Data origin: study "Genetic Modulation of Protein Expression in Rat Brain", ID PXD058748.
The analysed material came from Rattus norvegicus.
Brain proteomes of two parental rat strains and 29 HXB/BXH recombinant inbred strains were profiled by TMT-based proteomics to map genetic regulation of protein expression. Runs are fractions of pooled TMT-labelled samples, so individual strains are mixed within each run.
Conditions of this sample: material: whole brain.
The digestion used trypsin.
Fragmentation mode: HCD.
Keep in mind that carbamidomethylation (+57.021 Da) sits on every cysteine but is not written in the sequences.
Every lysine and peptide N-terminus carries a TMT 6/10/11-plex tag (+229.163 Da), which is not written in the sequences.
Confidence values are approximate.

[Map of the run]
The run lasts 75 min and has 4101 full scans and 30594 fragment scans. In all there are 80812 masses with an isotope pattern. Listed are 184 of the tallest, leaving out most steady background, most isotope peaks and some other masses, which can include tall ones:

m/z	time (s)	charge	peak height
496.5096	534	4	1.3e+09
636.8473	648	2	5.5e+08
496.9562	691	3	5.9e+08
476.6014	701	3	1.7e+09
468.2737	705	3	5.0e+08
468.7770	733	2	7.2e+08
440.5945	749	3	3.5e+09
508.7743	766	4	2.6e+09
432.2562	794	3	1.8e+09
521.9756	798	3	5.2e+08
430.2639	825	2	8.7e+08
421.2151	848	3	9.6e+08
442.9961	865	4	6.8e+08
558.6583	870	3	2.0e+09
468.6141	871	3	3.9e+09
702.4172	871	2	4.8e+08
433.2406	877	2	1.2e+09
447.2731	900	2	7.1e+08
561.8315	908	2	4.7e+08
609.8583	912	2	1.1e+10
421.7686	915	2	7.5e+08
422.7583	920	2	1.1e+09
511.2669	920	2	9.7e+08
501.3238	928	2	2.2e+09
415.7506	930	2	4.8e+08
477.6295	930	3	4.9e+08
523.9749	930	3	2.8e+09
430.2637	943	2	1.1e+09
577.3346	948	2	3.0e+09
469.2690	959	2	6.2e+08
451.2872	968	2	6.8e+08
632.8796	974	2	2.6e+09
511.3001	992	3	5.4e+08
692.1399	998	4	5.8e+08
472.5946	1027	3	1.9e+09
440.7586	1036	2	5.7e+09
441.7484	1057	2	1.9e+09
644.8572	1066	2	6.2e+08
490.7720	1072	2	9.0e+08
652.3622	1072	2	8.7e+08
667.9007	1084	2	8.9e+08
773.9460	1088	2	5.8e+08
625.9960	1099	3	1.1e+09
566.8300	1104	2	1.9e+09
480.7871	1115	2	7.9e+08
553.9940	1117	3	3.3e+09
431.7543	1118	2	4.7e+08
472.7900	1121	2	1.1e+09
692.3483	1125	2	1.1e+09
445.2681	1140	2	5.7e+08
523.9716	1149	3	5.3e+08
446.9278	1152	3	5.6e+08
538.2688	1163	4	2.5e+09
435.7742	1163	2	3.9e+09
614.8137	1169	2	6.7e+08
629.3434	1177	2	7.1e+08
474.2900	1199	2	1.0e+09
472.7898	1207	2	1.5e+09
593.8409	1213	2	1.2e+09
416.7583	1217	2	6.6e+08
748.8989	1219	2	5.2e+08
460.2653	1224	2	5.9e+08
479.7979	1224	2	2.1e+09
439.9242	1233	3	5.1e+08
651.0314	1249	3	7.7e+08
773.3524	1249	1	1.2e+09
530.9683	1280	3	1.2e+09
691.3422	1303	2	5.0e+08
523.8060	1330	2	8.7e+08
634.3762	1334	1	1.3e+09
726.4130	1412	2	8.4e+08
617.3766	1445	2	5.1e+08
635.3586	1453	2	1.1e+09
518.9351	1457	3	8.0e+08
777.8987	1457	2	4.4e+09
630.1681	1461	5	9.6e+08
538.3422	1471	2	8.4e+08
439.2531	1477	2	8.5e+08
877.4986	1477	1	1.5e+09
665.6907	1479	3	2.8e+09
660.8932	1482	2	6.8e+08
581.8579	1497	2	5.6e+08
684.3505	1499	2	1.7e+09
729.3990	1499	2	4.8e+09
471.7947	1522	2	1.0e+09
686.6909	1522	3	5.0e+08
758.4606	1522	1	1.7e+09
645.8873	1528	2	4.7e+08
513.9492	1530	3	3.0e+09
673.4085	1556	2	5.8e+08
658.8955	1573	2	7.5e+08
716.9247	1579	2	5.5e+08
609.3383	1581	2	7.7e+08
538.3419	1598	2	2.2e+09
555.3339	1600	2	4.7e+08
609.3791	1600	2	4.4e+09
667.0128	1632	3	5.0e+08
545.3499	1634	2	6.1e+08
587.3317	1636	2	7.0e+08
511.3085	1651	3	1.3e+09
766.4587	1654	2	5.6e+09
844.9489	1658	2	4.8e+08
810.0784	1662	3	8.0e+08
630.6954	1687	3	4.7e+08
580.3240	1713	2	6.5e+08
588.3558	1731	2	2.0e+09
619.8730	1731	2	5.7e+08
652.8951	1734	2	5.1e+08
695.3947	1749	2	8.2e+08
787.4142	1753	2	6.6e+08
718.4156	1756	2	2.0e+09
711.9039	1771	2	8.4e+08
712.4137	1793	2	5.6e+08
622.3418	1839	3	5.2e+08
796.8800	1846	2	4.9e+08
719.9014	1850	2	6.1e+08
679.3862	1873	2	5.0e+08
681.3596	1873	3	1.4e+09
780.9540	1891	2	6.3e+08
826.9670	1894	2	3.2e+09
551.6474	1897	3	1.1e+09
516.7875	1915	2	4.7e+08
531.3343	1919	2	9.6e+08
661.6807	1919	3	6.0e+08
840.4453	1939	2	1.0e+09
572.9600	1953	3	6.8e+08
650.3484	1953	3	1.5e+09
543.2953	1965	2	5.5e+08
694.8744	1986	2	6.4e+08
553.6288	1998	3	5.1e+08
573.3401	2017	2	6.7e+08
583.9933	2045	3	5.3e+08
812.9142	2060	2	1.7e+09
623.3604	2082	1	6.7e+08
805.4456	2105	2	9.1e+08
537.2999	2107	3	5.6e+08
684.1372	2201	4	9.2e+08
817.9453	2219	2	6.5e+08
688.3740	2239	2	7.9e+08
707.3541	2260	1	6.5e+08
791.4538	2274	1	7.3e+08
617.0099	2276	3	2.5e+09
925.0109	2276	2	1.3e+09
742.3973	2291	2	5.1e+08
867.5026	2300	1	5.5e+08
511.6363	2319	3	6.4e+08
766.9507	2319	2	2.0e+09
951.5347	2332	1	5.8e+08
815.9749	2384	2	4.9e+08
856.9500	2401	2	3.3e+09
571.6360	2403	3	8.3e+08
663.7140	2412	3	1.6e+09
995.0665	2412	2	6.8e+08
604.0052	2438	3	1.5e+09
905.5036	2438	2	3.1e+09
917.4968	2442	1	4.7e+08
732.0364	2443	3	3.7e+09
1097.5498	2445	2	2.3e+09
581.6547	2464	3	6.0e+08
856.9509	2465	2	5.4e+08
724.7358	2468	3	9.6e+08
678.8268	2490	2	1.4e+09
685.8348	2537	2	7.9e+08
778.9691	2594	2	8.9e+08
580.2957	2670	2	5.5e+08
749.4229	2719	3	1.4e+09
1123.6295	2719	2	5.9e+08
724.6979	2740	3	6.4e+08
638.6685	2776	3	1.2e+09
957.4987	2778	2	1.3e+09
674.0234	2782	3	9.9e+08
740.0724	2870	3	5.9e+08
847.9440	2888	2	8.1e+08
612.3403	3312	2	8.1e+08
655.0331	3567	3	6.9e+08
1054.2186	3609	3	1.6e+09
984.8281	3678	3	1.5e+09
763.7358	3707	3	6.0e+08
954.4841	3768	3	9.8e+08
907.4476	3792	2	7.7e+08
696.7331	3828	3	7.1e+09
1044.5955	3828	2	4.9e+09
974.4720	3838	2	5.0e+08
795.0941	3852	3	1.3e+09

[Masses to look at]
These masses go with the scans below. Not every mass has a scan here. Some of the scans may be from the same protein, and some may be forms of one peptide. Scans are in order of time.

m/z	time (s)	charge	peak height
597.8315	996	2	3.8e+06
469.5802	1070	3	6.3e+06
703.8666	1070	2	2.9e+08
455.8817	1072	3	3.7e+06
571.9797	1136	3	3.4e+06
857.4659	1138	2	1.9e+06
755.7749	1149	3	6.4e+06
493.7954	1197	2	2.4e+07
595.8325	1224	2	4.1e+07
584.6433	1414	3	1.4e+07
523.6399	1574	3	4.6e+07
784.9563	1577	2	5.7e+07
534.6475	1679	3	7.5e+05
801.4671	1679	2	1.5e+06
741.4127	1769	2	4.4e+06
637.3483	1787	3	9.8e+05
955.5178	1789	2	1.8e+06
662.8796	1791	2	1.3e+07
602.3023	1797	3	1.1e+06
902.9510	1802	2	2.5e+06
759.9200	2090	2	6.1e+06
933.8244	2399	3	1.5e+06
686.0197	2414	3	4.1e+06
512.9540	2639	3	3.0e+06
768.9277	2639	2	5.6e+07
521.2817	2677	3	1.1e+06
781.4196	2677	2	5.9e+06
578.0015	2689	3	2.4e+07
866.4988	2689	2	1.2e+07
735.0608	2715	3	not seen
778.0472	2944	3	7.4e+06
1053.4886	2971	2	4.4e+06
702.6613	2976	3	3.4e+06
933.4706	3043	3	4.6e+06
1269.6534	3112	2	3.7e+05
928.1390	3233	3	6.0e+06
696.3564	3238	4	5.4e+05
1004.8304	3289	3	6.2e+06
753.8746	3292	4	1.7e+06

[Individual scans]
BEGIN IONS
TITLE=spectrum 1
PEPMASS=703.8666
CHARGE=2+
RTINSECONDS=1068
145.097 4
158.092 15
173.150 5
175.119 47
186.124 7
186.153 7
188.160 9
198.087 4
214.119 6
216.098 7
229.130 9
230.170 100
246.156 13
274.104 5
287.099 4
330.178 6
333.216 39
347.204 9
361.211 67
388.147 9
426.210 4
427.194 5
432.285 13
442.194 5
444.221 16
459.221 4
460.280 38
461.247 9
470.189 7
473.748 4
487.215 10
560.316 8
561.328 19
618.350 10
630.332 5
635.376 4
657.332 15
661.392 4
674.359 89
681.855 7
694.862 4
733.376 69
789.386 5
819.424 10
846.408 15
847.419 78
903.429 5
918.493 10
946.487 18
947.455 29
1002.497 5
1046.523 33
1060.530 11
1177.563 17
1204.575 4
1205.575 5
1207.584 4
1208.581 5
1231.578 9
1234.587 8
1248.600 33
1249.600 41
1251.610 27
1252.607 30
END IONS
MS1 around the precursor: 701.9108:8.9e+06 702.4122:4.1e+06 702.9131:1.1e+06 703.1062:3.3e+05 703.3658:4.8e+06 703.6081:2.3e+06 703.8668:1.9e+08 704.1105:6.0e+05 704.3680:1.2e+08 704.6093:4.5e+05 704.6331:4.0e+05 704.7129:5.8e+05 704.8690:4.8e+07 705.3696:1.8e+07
Candidate peptides:
1. MVTGDNVNTAR, very high
Fragment matches: 158.092: y1-NH3, 175.119: y1, 186.124: int(NV-CO), 198.087: int(NT-H2O), 214.119: int(NV), 216.098: int(NT), 229.130: y2-NH3, 230.170: intact tag, 246.156: y2, 274.104: int(TGD), 287.099: int(GDN), 330.178: y3-NH3, 333.216: a1, 347.204: y3, 361.211: b1, 388.147: int(TGDN), 432.285: a2, 444.221: y4-NH3, 460.280: b2, 461.247: y4, 560.316: y5, 561.328: b3, 618.350: b4, 657.332: y6-NH3, 674.359: y6, 694.862: precursor-H2O^2, 733.376: b5, 789.386: y7, 819.424: a6, 846.408: y8, 847.419: b6, 918.493: a7, 946.487: b7, 947.455: y9, 1046.523: y10, 1060.530: b8

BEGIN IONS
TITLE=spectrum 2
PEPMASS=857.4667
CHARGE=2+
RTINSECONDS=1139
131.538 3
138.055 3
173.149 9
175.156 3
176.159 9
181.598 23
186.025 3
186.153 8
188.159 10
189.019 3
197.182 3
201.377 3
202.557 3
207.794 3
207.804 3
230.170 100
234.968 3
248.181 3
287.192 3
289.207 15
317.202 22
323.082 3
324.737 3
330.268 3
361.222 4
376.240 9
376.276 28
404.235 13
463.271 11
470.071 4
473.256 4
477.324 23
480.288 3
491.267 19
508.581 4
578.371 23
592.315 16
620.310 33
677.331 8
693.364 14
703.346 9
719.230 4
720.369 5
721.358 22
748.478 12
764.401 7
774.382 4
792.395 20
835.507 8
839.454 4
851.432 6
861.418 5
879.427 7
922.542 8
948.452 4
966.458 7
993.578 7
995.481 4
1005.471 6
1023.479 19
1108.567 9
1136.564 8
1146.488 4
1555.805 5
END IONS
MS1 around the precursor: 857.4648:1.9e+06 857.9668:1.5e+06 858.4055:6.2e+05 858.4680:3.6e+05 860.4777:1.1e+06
Candidate peptides:
1. SSSETASSGLTTK, very high
Fragment matches: 230.170: intact tag, 289.207: a1, 317.202: b1, 376.240: a2, 376.276: y1, 404.235: b2, 463.271: a3, 473.256: b3-H2O, 477.324: y2, 491.267: b3, 578.371: y3, 592.315: a4, 620.310: b4, 693.364: a5, 703.346: b5-H2O, 721.358: b5, 748.478: y5, 764.401: a6, 774.382: b6-H2O, 792.395: b6, 835.507: y6, 851.432: a7, 861.418: b7-H2O, 879.427: b7, 922.542: y7, 948.452: b8-H2O, 966.458: b8, 993.578: y8, 995.481: a9, 1005.471: b9-H2O, 1023.479: b9, 1108.567: a10, 1136.564: b10

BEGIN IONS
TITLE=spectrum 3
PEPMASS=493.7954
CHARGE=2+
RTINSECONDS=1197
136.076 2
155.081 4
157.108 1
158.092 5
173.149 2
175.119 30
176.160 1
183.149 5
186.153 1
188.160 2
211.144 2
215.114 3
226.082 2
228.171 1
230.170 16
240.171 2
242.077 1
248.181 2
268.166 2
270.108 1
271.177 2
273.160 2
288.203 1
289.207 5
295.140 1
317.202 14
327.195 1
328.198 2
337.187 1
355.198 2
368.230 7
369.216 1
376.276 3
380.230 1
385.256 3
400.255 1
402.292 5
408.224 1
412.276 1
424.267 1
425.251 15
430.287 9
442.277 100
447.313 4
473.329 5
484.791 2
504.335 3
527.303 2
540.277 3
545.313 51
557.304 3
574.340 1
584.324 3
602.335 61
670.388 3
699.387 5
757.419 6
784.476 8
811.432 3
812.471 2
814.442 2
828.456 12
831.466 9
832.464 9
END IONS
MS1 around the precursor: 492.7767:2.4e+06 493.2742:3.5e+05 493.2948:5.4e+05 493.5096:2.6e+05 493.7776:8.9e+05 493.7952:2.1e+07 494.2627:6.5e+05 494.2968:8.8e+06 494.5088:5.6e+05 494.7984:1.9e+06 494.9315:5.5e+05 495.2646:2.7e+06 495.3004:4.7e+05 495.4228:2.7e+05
Candidate peptides:
1. SIDGPIR, very high
Fragment matches: 155.081: int(GP), 157.108: y1-H2O, 158.092: y1-NH3, 175.119: y1, 183.149: int(PI-CO), 211.144: int(PI), 230.170: intact tag, 268.166: int(GPI), 270.108: int(DGP), 271.177: y2-NH3, 288.203: y2, 289.207: a1, 317.202: b1, 368.230: y3-NH3, 385.256: y3, 402.292: a2, 412.276: b2-H2O, 424.267: y4-H2O, 425.251: y4-NH3, 430.287: b2, 442.277: y4, 484.791: precursor-H2O^2, 527.303: b3-H2O, 540.277: y5-NH3, 545.313: b3, 557.304: y5, 574.340: a4, 584.324: b4-H2O, 602.335: b4, 670.388: y6, 699.387: b5, 784.476: a6, 812.471: b6

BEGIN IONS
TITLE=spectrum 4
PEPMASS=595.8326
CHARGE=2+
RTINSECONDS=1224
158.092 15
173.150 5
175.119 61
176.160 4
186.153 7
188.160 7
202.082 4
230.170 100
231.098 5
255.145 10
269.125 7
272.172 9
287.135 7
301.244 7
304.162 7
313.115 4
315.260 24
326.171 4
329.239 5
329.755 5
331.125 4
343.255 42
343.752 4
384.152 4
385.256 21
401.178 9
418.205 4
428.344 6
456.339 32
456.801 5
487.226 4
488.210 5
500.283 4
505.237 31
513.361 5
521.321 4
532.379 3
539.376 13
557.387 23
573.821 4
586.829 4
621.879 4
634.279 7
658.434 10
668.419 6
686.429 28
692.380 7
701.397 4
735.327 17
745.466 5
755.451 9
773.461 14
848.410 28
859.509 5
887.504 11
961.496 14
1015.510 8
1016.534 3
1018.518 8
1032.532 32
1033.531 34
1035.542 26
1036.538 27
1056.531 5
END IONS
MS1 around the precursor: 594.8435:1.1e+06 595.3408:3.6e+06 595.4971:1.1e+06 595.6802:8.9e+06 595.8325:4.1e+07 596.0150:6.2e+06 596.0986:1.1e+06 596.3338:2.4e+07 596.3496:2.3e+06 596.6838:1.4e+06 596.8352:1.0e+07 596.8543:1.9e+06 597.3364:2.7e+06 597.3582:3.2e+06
Candidate peptides:
1. LLTESNER, very high
Fragment matches: 158.092: y1-NH3, 175.119: y1, 202.082: int(SN), 230.170: intact tag, 231.098: int(TE), 287.135: y2-NH3, 304.162: y2, 313.115: int(ESN-H2O), 315.260: a1, 331.125: int(ESN), 343.255: b1, 401.178: y3-NH3, 418.205: y3, 428.344: a2, 456.339: b2, 487.226: y4-H2O, 488.210: y4-NH3, 505.237: y4, 539.376: b3-H2O, 557.387: b3, 586.829: precursor-H2O^2, 634.279: y5, 658.434: a4, 668.419: b4-H2O, 686.429: b4, 735.327: y6, 745.466: a5, 755.451: b5-H2O, 773.461: b5, 848.410: y7, 859.509: a6, 887.504: b6

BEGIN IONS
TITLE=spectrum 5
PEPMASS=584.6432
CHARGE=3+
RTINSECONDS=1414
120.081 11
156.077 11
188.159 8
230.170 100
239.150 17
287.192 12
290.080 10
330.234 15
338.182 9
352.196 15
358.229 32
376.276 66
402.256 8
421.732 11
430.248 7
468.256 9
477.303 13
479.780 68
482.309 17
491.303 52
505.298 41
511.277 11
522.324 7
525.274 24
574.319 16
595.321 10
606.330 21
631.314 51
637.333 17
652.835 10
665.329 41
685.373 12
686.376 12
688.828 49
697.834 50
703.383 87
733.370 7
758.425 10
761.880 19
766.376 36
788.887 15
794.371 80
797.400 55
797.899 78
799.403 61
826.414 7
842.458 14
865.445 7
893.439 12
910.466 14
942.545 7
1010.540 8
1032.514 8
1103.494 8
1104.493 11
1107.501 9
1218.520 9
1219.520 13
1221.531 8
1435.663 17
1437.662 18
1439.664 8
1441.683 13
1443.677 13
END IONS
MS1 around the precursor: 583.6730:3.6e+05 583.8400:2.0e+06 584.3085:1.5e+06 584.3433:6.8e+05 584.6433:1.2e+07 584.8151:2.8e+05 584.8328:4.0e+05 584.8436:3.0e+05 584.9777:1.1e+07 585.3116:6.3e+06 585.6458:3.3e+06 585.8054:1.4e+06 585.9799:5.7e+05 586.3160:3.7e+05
Candidate peptides:
1. GAFCEVRPDDK, very high
Fragment matches: 120.081: imm(F), 230.170: intact tag, 287.192: b1, 290.080: int(CE), 330.234: a2, 352.196: y4^2, 358.229: b2, 376.276: y1, 421.732: y5-NH3^2, 430.248: y5^2, 468.256: int(VRPD), 477.303: a3, 479.780: y6^2, 491.303: y2, 505.298: b3, 525.274: b7^2, 606.330: y3, 631.314: b9^2, 637.333: a4, 665.329: b4, 685.373: y4-H2O, 688.828: b10^2, 703.383: y4, 733.370: y10^2, 766.376: a5, 794.371: b5, 842.458: y5-NH3, 865.445: a6, 893.439: b6, 1032.514: b7-NH3

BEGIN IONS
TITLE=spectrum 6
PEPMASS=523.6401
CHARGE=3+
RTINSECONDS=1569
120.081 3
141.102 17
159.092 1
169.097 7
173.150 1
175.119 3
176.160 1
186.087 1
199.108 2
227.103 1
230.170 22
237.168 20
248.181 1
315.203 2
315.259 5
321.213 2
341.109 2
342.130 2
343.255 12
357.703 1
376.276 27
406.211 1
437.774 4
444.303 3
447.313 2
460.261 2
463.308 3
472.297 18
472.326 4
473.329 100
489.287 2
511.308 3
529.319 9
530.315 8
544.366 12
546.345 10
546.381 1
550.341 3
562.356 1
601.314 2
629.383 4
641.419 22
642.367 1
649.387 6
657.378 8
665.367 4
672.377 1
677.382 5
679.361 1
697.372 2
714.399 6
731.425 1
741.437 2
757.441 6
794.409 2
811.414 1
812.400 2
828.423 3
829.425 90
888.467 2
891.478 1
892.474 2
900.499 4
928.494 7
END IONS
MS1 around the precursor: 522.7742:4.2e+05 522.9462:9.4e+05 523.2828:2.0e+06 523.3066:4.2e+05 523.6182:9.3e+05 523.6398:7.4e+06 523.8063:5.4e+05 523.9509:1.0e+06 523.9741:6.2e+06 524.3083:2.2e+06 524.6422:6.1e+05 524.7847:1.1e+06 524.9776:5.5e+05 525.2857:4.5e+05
Candidate peptides:
1. LEGQGDVPAPK, very high
Fragment matches: 141.102: int(PA-CO), 169.097: int(PA), 186.087: int(GQ), 230.170: intact tag, 237.168: y2^2, 315.259: a1, 321.213: y4^2, 343.255: b1, 376.276: y1, 444.303: a2, 472.297: b2, 473.329: y2, 511.308: b3-H2O, 529.319: b3, 544.366: y3, 629.383: a4, 641.419: y4, 657.378: b4, 697.372: b5-NH3, 714.399: b5, 811.414: b6-H2O, 812.400: b6-NH3, 829.425: b6, 900.499: a7, 928.494: b7

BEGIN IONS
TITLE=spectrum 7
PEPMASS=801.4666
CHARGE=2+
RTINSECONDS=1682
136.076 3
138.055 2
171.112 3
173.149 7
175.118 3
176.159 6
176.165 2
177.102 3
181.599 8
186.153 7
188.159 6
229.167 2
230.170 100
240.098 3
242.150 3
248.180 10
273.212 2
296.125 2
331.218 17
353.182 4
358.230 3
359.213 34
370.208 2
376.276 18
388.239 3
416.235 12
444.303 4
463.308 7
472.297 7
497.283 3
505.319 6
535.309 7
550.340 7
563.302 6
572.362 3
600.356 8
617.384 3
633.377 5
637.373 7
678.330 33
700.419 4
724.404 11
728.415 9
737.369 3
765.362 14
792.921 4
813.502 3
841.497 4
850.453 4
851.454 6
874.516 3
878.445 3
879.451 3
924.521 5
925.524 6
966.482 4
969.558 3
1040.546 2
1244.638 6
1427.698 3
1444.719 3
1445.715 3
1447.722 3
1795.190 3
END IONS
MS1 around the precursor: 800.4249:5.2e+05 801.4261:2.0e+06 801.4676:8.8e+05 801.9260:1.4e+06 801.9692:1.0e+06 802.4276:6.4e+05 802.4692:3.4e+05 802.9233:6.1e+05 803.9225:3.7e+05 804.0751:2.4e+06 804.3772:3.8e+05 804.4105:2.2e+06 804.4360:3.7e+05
Candidate peptides:
1. ELQQLQQEK, very high
Fragment matches: 230.170: intact tag, 331.218: a1, 359.213: b1, 370.208: int(LQQ), 376.276: y1, 444.303: a2, 472.297: b2, 505.319: y2, 572.362: a3, 600.356: b3, 633.377: y3, 700.419: a4, 728.415: b4, 813.502: a5, 841.497: b5, 874.516: y5, 969.558: b6
Another precursor seems to contribute: EGFDSISSSSK, charge 2, m/z 801.43; its peaks: 416.235: b2, 463.308: y2, 550.340: y3, 563.302: b3, 637.373: y4, 678.330: b4, 724.404: y5, 765.362: b5, 878.445: b6, 924.521: y7

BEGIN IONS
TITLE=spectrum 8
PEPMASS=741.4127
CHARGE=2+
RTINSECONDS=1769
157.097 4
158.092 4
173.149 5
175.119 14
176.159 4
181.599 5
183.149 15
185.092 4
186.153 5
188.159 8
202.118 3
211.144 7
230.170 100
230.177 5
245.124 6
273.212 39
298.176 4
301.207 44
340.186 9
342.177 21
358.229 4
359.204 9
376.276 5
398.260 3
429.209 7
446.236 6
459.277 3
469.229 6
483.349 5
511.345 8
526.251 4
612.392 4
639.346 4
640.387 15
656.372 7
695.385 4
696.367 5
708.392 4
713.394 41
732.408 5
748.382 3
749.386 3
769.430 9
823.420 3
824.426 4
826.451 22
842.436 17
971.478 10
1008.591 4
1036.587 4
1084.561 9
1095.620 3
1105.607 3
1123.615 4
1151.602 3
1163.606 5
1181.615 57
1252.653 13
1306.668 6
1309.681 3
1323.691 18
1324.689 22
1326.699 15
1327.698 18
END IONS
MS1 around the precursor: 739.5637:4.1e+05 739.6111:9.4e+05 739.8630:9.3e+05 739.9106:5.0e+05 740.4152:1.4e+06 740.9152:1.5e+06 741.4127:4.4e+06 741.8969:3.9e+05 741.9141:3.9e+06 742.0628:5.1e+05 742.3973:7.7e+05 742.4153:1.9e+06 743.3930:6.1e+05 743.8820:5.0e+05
Candidate peptides:
1. APLEEGPLSPSR, very high
Fragment matches: 157.097: int(SP-CO), 158.092: y1-NH3, 175.119: y1, 183.149: int(PL-CO), 185.092: int(SP), 211.144: int(PL), 230.170: intact tag, 245.124: y2-NH3, 273.212: a1, 298.176: int(PLS), 301.207: b1, 340.186: int(PLE), 342.177: y3-NH3, 359.204: y3, 398.260: b2, 429.209: y4-NH3, 446.236: y4, 469.229: int(PLEE), 483.349: a3, 511.345: b3, 526.251: int(PLEEG), 612.392: a4, 639.346: y6-NH3, 640.387: b4, 656.372: y6, 695.385: y7-H2O, 696.367: y7-NH3, 713.394: y7, 732.408: precursor-H2O^2, 769.430: b5, 824.426: y8-H2O, 826.451: b6, 842.436: y8, 971.478: y9, 1008.591: a8, 1036.587: b8, 1084.561: y10, 1095.620: a9, 1105.607: b9-H2O, 1123.615: b9, 1163.606: y11-H2O, 1181.615: y11

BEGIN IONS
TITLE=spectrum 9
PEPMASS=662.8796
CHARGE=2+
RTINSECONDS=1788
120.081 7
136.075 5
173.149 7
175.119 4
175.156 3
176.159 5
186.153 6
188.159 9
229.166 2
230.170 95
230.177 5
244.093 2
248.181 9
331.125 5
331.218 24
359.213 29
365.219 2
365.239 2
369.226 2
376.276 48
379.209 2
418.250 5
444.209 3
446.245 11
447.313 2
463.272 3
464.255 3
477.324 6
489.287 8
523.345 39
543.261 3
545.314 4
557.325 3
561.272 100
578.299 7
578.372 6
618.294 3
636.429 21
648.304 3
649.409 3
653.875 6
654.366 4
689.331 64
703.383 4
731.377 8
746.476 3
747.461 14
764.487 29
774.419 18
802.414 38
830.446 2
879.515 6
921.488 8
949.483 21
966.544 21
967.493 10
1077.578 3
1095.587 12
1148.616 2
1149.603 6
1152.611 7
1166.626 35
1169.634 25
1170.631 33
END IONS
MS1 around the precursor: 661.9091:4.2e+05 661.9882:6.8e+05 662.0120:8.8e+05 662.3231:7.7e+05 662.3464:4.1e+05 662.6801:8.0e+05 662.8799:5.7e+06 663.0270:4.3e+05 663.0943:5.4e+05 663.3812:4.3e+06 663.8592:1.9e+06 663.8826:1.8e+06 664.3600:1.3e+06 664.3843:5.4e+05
Candidate peptides:
1. ESDQLFK, very high
Fragment matches: 120.081: imm(F), 230.170: intact tag, 244.093: int(DQ), 331.125: int(SDQ), 331.218: a1, 359.213: b1, 376.276: y1, 418.250: a2, 444.209: int(SDQL), 446.245: b2, 523.345: y2, 543.261: b3-H2O, 561.272: b3, 636.429: y3, 653.875: precursor-H2O^2, 654.366: precursor-NH3^2, 689.331: b4, 746.476: y4-H2O, 747.461: y4-NH3, 764.487: y4, 774.419: a5, 802.414: b5, 879.515: y5, 921.488: a6, 949.483: b6, 966.544: y6

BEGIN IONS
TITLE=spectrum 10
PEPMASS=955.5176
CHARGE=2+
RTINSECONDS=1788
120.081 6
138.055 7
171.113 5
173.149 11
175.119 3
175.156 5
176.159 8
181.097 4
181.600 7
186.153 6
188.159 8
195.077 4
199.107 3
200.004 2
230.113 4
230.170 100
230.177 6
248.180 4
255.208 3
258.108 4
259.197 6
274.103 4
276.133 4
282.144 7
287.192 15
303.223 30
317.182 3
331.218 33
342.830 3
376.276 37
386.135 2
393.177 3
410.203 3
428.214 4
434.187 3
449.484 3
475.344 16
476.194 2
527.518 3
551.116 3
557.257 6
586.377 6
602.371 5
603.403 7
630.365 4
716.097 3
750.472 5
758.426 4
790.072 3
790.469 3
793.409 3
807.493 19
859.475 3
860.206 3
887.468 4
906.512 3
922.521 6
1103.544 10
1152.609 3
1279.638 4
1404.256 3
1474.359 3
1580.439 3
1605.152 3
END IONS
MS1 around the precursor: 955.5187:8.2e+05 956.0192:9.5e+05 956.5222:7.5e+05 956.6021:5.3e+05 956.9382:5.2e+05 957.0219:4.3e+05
Candidate peptides:
1. TPTTQETDGFQVK, very high
Fragment matches: 120.081: imm(F), 230.170: intact tag, 274.103: int(TDG), 303.223: a1, 331.218: b1, 376.276: y1, 428.214: int(PTTQ), 475.344: y2, 557.257: int(PTTQE), 586.377: y3-NH3, 602.371: a4, 603.403: y3, 630.365: b4, 750.472: y4, 758.426: b5, 790.469: y5-NH3, 807.493: y5, 859.475: a6, 887.468: b6, 922.521: y6, 1103.544: b8, 1152.609: y8

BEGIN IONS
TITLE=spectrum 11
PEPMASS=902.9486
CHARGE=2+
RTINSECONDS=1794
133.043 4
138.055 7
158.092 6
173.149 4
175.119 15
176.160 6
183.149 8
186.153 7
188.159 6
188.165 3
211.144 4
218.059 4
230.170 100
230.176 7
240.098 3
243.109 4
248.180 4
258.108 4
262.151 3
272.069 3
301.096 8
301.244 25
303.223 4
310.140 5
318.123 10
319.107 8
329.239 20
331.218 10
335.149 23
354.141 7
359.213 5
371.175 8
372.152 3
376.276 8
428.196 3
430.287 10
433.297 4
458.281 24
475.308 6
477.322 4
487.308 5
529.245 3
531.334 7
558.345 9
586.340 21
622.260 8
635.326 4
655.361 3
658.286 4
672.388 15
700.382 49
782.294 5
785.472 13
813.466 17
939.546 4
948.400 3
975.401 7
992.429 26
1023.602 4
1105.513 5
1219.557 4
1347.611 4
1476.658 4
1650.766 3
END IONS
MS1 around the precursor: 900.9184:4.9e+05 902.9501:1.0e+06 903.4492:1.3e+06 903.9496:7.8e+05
Candidate peptides:
1. VEQNLPLCGTECR, very high
Fragment matches: 133.043: imm(C(cam)), 158.092: y1-NH3, 175.119: y1, 183.149: int(LP-CO), 211.144: int(LP), 218.059: int(CG), 230.170: intact tag, 240.098: int(EQ-H2O), 243.109: int(QN), 258.108: int(EQ), 301.096: int(CGT-H2O), 301.244: a1, 318.123: y2-NH3, 319.107: int(CGT), 329.239: b1, 335.149: y2, 354.141: int(EQN-H2O), 371.175: int(PLC), 372.152: int(EQN), 428.196: int(PLCG), 430.287: a2, 458.281: b2, 529.245: int(PLCGT), 558.345: a3, 586.340: b3, 622.260: y5, 658.286: int(PLCGTE), 672.388: a4, 700.382: b4, 782.294: y6, 785.472: a5, 813.466: b5, 975.401: y8-NH3, 992.429: y8, 1023.602: b7, 1105.513: y9, 1219.557: y10, 1347.611: y11, 1476.658: y12

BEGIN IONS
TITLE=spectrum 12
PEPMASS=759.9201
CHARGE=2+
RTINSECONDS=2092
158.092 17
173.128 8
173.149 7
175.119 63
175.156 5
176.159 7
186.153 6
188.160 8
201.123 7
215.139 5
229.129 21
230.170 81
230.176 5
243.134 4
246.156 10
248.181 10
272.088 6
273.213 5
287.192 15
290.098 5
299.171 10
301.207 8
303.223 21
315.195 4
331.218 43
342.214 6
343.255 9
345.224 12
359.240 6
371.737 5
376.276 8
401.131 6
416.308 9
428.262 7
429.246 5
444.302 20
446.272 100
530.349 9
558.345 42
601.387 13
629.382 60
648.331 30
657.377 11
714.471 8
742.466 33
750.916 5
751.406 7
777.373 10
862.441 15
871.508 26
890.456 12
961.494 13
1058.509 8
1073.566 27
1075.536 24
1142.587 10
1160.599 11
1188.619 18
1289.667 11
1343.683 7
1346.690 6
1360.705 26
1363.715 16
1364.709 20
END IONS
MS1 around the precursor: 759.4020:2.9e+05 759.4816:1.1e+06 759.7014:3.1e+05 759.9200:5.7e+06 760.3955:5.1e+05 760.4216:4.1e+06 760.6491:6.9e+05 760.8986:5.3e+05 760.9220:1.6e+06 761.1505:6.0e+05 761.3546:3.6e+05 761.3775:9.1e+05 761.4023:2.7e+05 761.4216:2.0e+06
Candidate peptides:
1. TLNALESDSLAR, very high
Fragment matches: 158.092: y1-NH3, 173.128: int(SL-CO), 175.119: y1, 201.123: int(SL), 215.139: int(LE-CO), 229.129: y2-NH3, 230.170: intact tag, 243.134: int(LE), 246.156: y2, 272.088: int(SDS-H2O), 290.098: int(SDS), 299.171: int(LNA), 303.223: a1, 331.218: b1, 342.214: y3-NH3, 359.240: y3, 416.308: a2, 428.262: y4-H2O, 429.246: y4-NH3, 444.302: b2, 446.272: y4, 530.349: a3, 558.345: b3, 601.387: a4, 629.382: b4, 648.331: y6, 714.471: a5, 742.466: b5, 750.916: precursor-H2O^2, 751.406: precursor-NH3^2, 777.373: y7, 871.508: b6, 890.456: y8, 961.494: y9, 1058.509: y10-NH3, 1073.566: b8, 1075.536: y10, 1142.587: b9-H2O, 1160.599: b9, 1188.619: y11

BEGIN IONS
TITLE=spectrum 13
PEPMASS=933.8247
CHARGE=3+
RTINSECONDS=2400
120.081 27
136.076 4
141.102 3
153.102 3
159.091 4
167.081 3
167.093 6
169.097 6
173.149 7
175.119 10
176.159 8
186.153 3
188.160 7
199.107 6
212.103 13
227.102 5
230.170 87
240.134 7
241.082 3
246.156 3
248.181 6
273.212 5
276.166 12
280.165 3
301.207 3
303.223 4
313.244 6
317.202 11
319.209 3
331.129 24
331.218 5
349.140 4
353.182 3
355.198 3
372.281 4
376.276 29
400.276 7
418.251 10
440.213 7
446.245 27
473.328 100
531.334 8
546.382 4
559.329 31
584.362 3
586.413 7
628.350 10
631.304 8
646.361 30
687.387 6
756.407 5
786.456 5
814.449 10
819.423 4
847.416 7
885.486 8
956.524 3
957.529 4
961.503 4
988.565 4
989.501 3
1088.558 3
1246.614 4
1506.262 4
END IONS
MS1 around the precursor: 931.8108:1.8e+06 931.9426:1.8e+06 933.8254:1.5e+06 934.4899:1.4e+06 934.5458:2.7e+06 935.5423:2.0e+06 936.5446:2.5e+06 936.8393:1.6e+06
Candidate peptides:
1. SELSPAAAPNLDWTEKPEETR, very high
Fragment matches: 159.091: imm(W), 175.119: y1, 230.170: intact tag, 240.134: int(PAA), 276.166: y2, 317.202: b1, 418.251: a2, 440.213: int(PNLD), 446.245: b2, 531.334: a3, 559.329: b3, 584.362: int(EKP), 628.350: b4-H2O, 631.304: y5, 646.361: b4, 786.456: a6, 814.449: b6, 885.486: b7, 956.524: b8, 957.529: b8 isotope, 988.565: y6

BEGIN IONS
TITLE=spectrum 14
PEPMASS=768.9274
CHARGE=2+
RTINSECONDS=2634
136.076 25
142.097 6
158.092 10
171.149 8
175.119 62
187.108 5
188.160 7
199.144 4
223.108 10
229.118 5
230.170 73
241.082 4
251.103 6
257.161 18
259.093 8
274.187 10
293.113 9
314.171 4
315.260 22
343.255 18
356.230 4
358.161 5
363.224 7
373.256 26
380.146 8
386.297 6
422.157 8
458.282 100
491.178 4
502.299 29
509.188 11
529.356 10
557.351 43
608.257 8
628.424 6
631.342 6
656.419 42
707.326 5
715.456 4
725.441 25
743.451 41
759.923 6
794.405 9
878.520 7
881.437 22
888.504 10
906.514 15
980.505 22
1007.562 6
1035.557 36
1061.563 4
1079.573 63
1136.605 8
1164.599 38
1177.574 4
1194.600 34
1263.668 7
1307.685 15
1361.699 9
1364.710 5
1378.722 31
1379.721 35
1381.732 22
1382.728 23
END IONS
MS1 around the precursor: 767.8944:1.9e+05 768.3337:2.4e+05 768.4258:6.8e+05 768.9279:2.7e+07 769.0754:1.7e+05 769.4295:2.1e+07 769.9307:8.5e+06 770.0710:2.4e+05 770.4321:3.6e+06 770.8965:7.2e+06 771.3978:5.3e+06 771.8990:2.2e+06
Candidate peptides:
1. LDVVSYEEVVR, very high
Fragment matches: 136.076: imm(Y), 158.092: y1-NH3, 171.149: int(VV-CO), 175.119: y1, 187.108: int(VS), 199.144: int(VV), 223.108: int(SY-CO), 229.118: int(EV), 230.170: intact tag, 241.082: int(EE-H2O), 251.103: int(SY), 257.161: y2-NH3, 259.093: int(EE), 274.187: y2, 293.113: int(YE), 314.171: int(DVV), 315.260: a1, 343.255: b1, 356.230: y3-NH3, 358.161: int(EEV), 373.256: y3, 380.146: int(SYE), 422.157: int(YEE), 458.282: b2, 502.299: y4, 509.188: int(SYEE), 529.356: a3, 557.351: b3, 628.424: a4, 631.342: y5, 656.419: b4, 715.456: a5, 725.441: b5-H2O, 743.451: b5, 759.923: precursor-H2O^2, 794.405: y6, 878.520: a6, 881.437: y7, 888.504: b6-H2O, 906.514: b6, 980.505: y8, 1007.562: a7, 1035.557: b7, 1061.563: y9-H2O, 1079.573: y9, 1136.605: a8, 1164.599: b8, 1177.574: y10-NH3, 1194.600: y10, 1263.668: b9

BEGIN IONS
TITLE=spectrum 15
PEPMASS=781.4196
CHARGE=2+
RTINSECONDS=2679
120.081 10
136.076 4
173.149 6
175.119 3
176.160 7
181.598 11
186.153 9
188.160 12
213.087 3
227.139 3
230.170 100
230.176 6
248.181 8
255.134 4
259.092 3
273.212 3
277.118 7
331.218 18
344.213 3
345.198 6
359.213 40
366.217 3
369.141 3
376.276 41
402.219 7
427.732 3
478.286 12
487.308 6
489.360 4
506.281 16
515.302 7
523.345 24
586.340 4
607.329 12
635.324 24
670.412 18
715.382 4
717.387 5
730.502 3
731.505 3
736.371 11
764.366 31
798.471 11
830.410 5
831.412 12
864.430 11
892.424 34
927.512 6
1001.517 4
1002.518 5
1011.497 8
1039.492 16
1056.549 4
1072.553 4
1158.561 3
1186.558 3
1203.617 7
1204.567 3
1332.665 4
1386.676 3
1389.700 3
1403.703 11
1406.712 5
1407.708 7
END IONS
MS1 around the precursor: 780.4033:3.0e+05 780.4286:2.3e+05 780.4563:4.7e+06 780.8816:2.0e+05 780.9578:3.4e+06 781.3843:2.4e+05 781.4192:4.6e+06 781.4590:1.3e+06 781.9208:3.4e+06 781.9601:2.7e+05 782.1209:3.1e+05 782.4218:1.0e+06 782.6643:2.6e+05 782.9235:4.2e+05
Candidate peptides:
1. EFEEQFFK, very high
Fragment matches: 120.081: imm(F), 230.170: intact tag, 259.092: int(EE), 277.118: int(FE), 331.218: a1, 359.213: b1, 376.276: y1, 478.286: a2, 506.281: b2, 523.345: y2, 607.329: a3, 635.324: b3, 670.412: y3, 736.371: a4, 764.366: b4, 798.471: y4, 864.430: a5, 892.424: b5, 927.512: y5, 1011.497: a6, 1039.492: b6, 1056.549: y6, 1158.561: a7, 1186.558: b7, 1203.617: y7
Another precursor seems to contribute: DGLAEDLGALK, charge 2, m/z 780.46; its peaks: 402.219: b2, 489.360: y2, 515.302: b3, 586.340: b4, 715.382: b5, 730.502: y5, 830.410: b6

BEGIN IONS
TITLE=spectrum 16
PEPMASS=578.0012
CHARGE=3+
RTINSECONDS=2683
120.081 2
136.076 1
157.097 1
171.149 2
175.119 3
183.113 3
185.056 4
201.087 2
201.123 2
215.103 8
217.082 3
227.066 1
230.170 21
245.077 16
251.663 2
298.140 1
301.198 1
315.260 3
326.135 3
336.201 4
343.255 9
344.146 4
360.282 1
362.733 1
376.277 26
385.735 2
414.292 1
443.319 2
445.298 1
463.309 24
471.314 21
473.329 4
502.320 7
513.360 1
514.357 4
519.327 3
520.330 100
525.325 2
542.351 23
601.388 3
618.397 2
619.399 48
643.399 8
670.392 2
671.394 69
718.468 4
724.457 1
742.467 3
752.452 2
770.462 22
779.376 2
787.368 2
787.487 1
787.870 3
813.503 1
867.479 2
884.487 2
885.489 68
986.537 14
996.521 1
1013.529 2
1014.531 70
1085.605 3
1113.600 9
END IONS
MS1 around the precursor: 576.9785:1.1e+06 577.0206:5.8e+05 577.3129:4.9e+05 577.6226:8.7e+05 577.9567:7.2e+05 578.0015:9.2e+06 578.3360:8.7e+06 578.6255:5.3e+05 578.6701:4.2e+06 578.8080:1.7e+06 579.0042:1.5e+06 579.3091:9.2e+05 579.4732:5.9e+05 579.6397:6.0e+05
Candidate peptides:
1. LQAEVDEVVGSK, very high
Fragment matches: 157.097: int(VG), 201.087: int(AE), 215.103: int(VD), 217.082: int(DE-CO), 227.066: int(DE-H2O), 230.170: intact tag, 245.077: int(DE), 251.663: y3-H2O^2, 301.198: y4-H2O^2, 315.260: a1, 326.135: int(EVD-H2O), 343.255: b1, 344.146: int(EVD), 376.277: y1, 443.319: a2, 445.298: y2-H2O, 463.309: y2, 471.314: b2, 502.320: y3-H2O, 514.357: a3, 520.330: y3, 525.325: b3-NH3, 542.351: b3, 601.388: y4-H2O, 619.399: y4, 643.399: a4, 671.394: b4, 718.468: y5, 742.467: a5, 752.452: b5-H2O, 770.462: b5, 867.479: b6-H2O, 885.489: b6, 986.537: a7, 996.521: b7-H2O, 1014.531: b7, 1085.605: a8, 1113.600: b8

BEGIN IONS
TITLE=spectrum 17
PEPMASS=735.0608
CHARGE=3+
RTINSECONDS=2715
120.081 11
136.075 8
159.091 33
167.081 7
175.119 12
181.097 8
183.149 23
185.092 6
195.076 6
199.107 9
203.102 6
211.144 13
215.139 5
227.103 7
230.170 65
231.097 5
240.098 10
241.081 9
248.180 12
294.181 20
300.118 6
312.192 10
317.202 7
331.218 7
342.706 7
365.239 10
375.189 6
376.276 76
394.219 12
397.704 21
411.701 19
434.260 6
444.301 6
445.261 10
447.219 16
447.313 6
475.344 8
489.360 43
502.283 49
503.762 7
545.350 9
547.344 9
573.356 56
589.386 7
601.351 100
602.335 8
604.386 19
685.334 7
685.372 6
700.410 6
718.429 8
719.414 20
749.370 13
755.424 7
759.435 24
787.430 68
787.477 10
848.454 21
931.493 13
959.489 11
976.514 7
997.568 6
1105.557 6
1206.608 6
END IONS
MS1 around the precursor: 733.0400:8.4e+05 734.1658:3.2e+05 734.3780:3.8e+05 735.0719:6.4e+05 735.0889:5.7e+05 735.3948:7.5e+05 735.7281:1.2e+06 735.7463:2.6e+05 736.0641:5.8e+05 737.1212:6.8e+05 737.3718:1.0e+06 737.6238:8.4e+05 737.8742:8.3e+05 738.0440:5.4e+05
Candidate peptides:
1. SQGVWPLTEQEDDLK, very high
Fragment matches: 159.091: imm(W), 183.149: int(PL-CO), 203.102: int(TE-CO), 211.144: int(PL), 215.139: int(LT), 230.170: intact tag, 231.097: int(TE), 294.181: y3-NH3^2, 312.192: int(PLT), 317.202: b1, 376.276: y1, 445.261: b2, 489.360: y2, 502.283: b3, 573.356: a4, 601.351: b4, 604.386: y3, 719.414: y4, 759.435: a5, 787.430: b5, 848.454: y5, 959.489: y6-NH3, 976.514: y6, 997.568: b7, 1105.557: y7, 1206.608: y8

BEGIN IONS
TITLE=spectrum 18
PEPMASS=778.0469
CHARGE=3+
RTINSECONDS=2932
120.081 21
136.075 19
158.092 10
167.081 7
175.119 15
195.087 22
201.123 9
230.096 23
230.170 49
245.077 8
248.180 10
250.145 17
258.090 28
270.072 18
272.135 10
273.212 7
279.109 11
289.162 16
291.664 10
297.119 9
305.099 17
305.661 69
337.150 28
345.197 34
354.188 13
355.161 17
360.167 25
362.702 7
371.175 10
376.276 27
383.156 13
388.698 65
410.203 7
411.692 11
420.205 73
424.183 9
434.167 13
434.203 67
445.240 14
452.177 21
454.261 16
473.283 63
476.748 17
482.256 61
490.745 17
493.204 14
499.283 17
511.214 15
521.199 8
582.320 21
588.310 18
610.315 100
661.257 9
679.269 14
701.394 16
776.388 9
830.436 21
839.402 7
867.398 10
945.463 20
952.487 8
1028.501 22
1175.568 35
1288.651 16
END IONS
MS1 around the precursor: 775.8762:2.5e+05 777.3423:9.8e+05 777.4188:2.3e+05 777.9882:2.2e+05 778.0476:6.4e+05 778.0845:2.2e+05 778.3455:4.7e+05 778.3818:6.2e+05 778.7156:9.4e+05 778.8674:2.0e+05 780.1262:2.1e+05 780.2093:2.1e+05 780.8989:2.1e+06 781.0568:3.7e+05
Candidate peptides:
1. DHQPCIIFM[+15.9949]DEIDAIGGR, very high
Fragment matches: 120.081: imm(F), 158.092: y1-NH3, 175.119: y1, 230.096: int(PC-CO), 230.170: intact tag, 245.077: int(DE), 258.090: int(PC), 272.135: y3-NH3, 289.162: y3, 305.661: b3^2, 345.197: b1, 354.188: b4^2, 371.175: int(PCI), 434.203: b5^2, 454.261: a2, 473.283: y5, 482.256: b2, 490.745: b6^2, 582.320: a3, 588.310: y6, 610.315: b3, 701.394: y7, 830.436: y8, 839.402: a5, 867.398: b5, 945.463: y9, 1028.501: y10-CH4SO, 1175.568: y11-CH4SO, 1288.651: y12-CH4SO

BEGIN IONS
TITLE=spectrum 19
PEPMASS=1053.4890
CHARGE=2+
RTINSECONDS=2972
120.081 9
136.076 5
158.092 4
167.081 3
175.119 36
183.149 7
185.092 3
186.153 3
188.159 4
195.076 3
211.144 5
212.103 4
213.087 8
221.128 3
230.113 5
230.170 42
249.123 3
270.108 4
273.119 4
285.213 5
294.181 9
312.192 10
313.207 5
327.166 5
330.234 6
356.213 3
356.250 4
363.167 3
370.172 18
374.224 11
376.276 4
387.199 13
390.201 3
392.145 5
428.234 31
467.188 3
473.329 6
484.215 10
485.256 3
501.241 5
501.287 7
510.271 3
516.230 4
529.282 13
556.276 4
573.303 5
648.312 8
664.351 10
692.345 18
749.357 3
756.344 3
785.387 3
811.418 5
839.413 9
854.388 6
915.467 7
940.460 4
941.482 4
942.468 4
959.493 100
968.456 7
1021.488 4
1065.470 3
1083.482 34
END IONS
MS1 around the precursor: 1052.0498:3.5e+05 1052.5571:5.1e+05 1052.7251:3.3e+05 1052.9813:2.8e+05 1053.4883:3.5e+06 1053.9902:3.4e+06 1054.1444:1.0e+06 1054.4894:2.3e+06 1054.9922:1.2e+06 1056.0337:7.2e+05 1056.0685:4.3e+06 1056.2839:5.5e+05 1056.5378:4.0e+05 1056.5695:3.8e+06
Candidate peptides:
1. M[+15.9949]DTYFEDPLTFNPDR, very high
Fragment matches: 120.081: imm(F), 136.076: imm(Y), 158.092: y1-NH3, 175.119: y1, 230.170: intact tag, 273.119: y2-NH3, 294.181: int(PLT-H2O), 312.192: int(PLT), 363.167: int(TFN), 370.172: y3-NH3, 387.199: y3, 392.145: int(FED), 428.234: b2-CH4SO, 484.215: y4-NH3, 501.241: y4, 529.282: b3-CH4SO, 573.303: int(PLTFN), 648.312: y5, 692.345: b4-CH4SO, 749.357: y6, 756.344: b4, 839.413: b5-CH4SO, 941.482: y8-H2O, 942.468: y8-NH3, 959.493: y8, 968.456: b6-CH4SO, 1021.488: precursor-CH4SO^2, 1083.482: b7-CH4SO

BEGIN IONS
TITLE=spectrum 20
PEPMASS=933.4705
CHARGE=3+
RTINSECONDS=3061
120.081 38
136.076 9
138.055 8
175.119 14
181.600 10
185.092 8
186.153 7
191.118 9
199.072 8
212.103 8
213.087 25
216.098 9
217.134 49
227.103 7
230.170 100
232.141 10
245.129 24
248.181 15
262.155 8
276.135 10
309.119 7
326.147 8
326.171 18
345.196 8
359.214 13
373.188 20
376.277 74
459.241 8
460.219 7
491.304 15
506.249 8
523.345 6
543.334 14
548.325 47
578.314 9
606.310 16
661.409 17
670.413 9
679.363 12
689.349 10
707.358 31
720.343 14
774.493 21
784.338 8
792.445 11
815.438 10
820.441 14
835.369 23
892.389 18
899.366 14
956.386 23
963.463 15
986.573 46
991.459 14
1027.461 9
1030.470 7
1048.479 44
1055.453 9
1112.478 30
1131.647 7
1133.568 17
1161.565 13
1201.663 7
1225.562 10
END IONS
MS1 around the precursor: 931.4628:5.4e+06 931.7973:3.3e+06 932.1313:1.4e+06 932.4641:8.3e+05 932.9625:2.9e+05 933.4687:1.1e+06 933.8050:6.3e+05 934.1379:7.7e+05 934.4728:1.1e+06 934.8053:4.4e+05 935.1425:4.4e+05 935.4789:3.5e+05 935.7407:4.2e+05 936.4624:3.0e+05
Candidate peptides:
1. EM[+15.9949]YDDGVGLPFQSQPDLIGDK, very high
Fragment matches: 120.081: imm(F), 136.076: imm(Y), 230.170: intact tag, 326.171: int(PDL), 359.214: b1, 373.188: int(PFQ), 376.277: y1, 460.219: int(PFQS), 491.304: y2, 506.249: b2, 548.325: y3, 661.409: y4, 720.343: b4-CH4SO, 774.493: y5, 784.338: b4, 835.369: b5-CH4SO, 892.389: b6-CH4SO, 899.366: b5, 956.386: b6, 986.573: y7, 991.459: b7-CH4SO, 1027.461: a7, 1048.479: b8-CH4SO, 1055.453: b7, 1112.478: b8, 1161.565: b9-CH4SO, 1201.663: y9, 1225.562: b9

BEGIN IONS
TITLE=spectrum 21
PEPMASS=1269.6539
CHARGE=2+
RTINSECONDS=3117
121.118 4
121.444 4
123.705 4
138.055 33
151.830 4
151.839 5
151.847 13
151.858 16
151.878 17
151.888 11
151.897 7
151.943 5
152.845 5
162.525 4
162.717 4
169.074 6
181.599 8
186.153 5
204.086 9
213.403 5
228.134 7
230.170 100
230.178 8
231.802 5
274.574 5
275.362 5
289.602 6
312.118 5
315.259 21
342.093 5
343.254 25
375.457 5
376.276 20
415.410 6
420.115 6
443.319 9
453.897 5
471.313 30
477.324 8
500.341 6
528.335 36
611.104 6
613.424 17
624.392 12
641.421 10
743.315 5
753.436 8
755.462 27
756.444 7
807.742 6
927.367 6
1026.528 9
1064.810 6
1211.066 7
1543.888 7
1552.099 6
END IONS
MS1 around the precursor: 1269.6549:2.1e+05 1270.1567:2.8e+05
Candidate peptides:
1. LQGINLGLEDDDGTDEFTK, very high
Fragment matches: 230.170: intact tag, 315.259: a1, 343.254: b1, 376.276: y1, 443.319: a2, 471.313: b2, 477.324: y2, 500.341: a3, 528.335: b3, 613.424: a4, 624.392: y3, 641.421: b4, 753.436: y4, 755.462: b5, 1026.528: y7

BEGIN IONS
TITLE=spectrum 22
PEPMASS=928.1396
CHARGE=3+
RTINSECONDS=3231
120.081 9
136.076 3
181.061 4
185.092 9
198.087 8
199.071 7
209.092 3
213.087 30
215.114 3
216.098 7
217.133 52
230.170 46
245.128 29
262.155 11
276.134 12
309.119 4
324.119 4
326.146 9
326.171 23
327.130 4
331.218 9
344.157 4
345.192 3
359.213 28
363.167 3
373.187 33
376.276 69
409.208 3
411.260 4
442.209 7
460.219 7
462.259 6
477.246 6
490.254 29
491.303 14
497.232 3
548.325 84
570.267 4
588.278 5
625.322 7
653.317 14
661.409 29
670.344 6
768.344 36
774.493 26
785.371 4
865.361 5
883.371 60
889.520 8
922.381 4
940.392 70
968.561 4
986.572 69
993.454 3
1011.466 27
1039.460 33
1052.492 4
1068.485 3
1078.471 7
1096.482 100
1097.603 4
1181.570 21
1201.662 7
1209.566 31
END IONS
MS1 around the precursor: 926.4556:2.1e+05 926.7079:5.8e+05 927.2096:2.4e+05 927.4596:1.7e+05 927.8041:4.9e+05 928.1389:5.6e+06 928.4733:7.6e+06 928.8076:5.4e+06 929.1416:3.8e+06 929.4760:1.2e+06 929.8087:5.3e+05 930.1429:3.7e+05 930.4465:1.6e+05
Relative to scan 20, the neutral mass is about 15.99 Da lighter. Recurring here: scan 20's b1, y1, y2, y3, y4, y5, y7 and y9. Moved by the same mass: that scan's b2 to 490.254, b4 to 768.344, b5 to 883.371, b6 to 940.392, b7 to 1039.460.
Candidate peptides:
1. EMYDDGVGLPFQSQPDLIGDK, very high
Fragment matches: 120.081: imm(F), 136.076: imm(Y), 185.092: int(PD-CO), 198.087: int(QS-H2O), 213.087: int(PD), 216.098: int(QS), 217.133: int(PF-CO), 230.170: intact tag, 245.128: int(PF), 276.134: int(FQ), 326.146: int(QSQ-H2O), 326.171: int(PDL), 331.218: a1, 344.157: int(QSQ), 359.213: b1, 363.167: int(FQS), 373.187: int(PFQ), 376.276: y1, 460.219: int(PFQS), 462.259: a2, 490.254: b2, 491.303: y2, 548.325: y3, 588.278: int(PFQSQ), 625.322: a3, 653.317: b3, 661.409: y4, 768.344: b4, 774.493: y5, 865.361: b5-H2O, 883.371: b5, 889.520: y6, 922.381: b6-H2O, 940.392: b6, 968.561: y7-H2O, 986.572: y7, 1011.466: a7, 1039.460: b7, 1068.485: a8, 1078.471: b8-H2O, 1096.482: b8, 1097.603: y8-NH3, 1181.570: a9, 1201.662: y9, 1209.566: b9

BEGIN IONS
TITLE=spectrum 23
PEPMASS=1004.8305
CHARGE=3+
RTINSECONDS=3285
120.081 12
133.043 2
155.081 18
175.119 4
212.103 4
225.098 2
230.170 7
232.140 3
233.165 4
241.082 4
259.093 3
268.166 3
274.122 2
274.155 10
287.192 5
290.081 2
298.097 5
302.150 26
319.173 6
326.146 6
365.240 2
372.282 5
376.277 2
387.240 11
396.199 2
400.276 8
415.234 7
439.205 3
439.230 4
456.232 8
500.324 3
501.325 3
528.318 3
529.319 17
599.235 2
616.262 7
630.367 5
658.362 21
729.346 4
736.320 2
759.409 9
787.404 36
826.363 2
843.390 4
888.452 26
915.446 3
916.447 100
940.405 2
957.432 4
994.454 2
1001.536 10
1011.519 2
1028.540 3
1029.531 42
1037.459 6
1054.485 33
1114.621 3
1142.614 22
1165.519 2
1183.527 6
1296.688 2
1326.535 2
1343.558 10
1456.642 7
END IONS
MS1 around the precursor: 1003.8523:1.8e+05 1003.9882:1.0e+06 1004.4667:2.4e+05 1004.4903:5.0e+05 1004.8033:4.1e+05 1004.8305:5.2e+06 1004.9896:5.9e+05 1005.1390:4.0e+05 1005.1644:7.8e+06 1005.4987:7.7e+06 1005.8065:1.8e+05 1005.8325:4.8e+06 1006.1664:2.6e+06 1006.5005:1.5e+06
Candidate peptides:
1. GIEEEEILPGFILCEPNNLCHSGR, very high
Fragment matches: 120.081: imm(F), 133.043: imm(C(cam)), 155.081: int(PG), 175.119: y1, 212.103: int(PN), 225.098: int(HS), 230.170: intact tag, 232.140: y2, 241.082: int(EE-H2O), 259.093: int(EE), 268.166: int(LPG), 274.122: int(LC), 287.192: b1, 290.081: int(CE), 298.097: int(CH), 302.150: int(PGF), 319.173: y3, 326.146: int(PNN), 372.282: a2, 400.276: b2, 415.234: int(LPGF), 439.205: y4-NH3, 439.230: int(PNNL), 456.232: y4, 501.325: a3, 528.318: int(PGFIL), 529.319: b3, 599.235: y5-NH3, 616.262: y5, 630.367: a4, 658.362: b4, 729.346: y6, 736.320: int(PNNLCH), 759.409: a5, 787.404: b5, 826.363: y7-NH3, 843.390: y7, 888.452: a6, 916.447: b6, 940.405: y8-NH3, 957.432: y8, 1001.536: a7, 1011.519: b7-H2O, 1029.531: b7, 1037.459: y9-NH3, 1054.485: y9, 1114.621: a8, 1142.614: b8, 1165.519: y10-H2O, 1183.527: y10, 1296.688: b10, 1326.535: y11-NH3, 1343.558: y11, 1456.642: y12

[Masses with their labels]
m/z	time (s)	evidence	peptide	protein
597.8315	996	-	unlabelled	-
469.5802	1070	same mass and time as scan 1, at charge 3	MVTGDNVNTAR	Atp2b4
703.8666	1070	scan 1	MVTGDNVNTAR	Atp2b4
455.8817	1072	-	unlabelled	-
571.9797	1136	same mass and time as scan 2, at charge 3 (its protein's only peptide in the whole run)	SSSETASSGLTTK	Cdkn2aip (rests on one peptide)
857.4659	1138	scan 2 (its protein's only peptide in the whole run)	SSSETASSGLTTK	Cdkn2aip (rests on one peptide)
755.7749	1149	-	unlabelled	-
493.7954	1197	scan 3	SIDGPIR	Gspt2
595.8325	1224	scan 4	LLTESNER	Ppfia2
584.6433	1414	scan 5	GAFCEVRPDDK	Oga
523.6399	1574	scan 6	LEGQGDVPAPK	Sugt1
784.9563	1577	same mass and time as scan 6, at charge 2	LEGQGDVPAPK	Sugt1
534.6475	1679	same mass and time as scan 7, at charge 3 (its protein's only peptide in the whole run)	ELQQLQQEK	Noa1 (rests on one peptide)
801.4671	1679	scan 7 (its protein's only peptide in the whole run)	ELQQLQQEK	Noa1 (rests on one peptide)
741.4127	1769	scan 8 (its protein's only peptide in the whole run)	APLEEGPLSPSR	Rftn2 (rests on one peptide)
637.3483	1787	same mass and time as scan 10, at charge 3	TPTTQETDGFQVK	a variant or close relative of Smarcd1
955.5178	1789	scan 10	TPTTQETDGFQVK	a variant or close relative of Smarcd1
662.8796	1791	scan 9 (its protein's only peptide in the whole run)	ESDQLFK	Ttc39c (rests on one peptide)
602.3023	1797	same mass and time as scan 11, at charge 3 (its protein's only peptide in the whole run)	VEQNLPLCGTECR	Aar2 (rests on one peptide)
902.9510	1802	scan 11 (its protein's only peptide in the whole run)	VEQNLPLCGTECR	Aar2 (rests on one peptide)
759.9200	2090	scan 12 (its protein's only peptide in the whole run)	TLNALESDSLAR	Aak1 (rests on one peptide)
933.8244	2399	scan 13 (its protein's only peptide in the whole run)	SELSPAAAPNLDWTEKPEETR	Mad2l1bp (rests on one peptide)
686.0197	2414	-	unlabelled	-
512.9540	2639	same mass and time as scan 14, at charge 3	LDVVSYEEVVR	Mpp1
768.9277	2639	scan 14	LDVVSYEEVVR	Mpp1
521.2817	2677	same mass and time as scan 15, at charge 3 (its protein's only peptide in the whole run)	EFEEQFFK	Fam13c (rests on one peptide)
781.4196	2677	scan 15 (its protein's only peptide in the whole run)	EFEEQFFK	Fam13c (rests on one peptide)
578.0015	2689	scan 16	LQAEVDEVVGSK	Cyp46a1
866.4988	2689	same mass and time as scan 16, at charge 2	LQAEVDEVVGSK	Cyp46a1
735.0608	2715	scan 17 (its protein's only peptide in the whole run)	SQGVWPLTEQEDDLK	Bbs9 (rests on one peptide)
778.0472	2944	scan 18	DHQPCIIFM[+15.9949]DEIDAIGGR	Psmc6
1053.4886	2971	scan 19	M[+15.9949]DTYFEDPLTFNPDR	Cyp46a1
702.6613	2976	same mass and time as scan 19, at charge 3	M[+15.9949]DTYFEDPLTFNPDR	Cyp46a1
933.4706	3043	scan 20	EM[+15.9949]YDDGVGLPFQSQPDLIGDK	Oga
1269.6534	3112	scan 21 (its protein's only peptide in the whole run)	LQGINLGLEDDDGTDEFTK	Cep97 (rests on one peptide)
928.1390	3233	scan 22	EMYDDGVGLPFQSQPDLIGDK	Oga
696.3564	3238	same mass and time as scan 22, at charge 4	EMYDDGVGLPFQSQPDLIGDK	Oga
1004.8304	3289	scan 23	GIEEEEILPGFILCEPNNLCHSGR	Gspt2
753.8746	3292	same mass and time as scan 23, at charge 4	GIEEEEILPGFILCEPNNLCHSGR	Gspt2

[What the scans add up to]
- Scans 3 and 23: 2 peptides of G1 to S phase transition 2 (Gspt2, A0A096MJE3). These scans cover residues 430-436 and 501-524 of its 632 residues.
- Scans 5, 20 and 22: 2 peptides of Protein O-GlcNAcase (Oga, Q8VIJ5). These scans cover residues 734-754 and 875-885 of its 916 residues.
- Scans 16 and 19: 2 peptides of Cytochrome P450, family 46, subfamily a, polypeptide 1 (Cyp46a1, A0ABK0LFA2). These scans cover residues 328-339 and 401-415 of its 507 residues.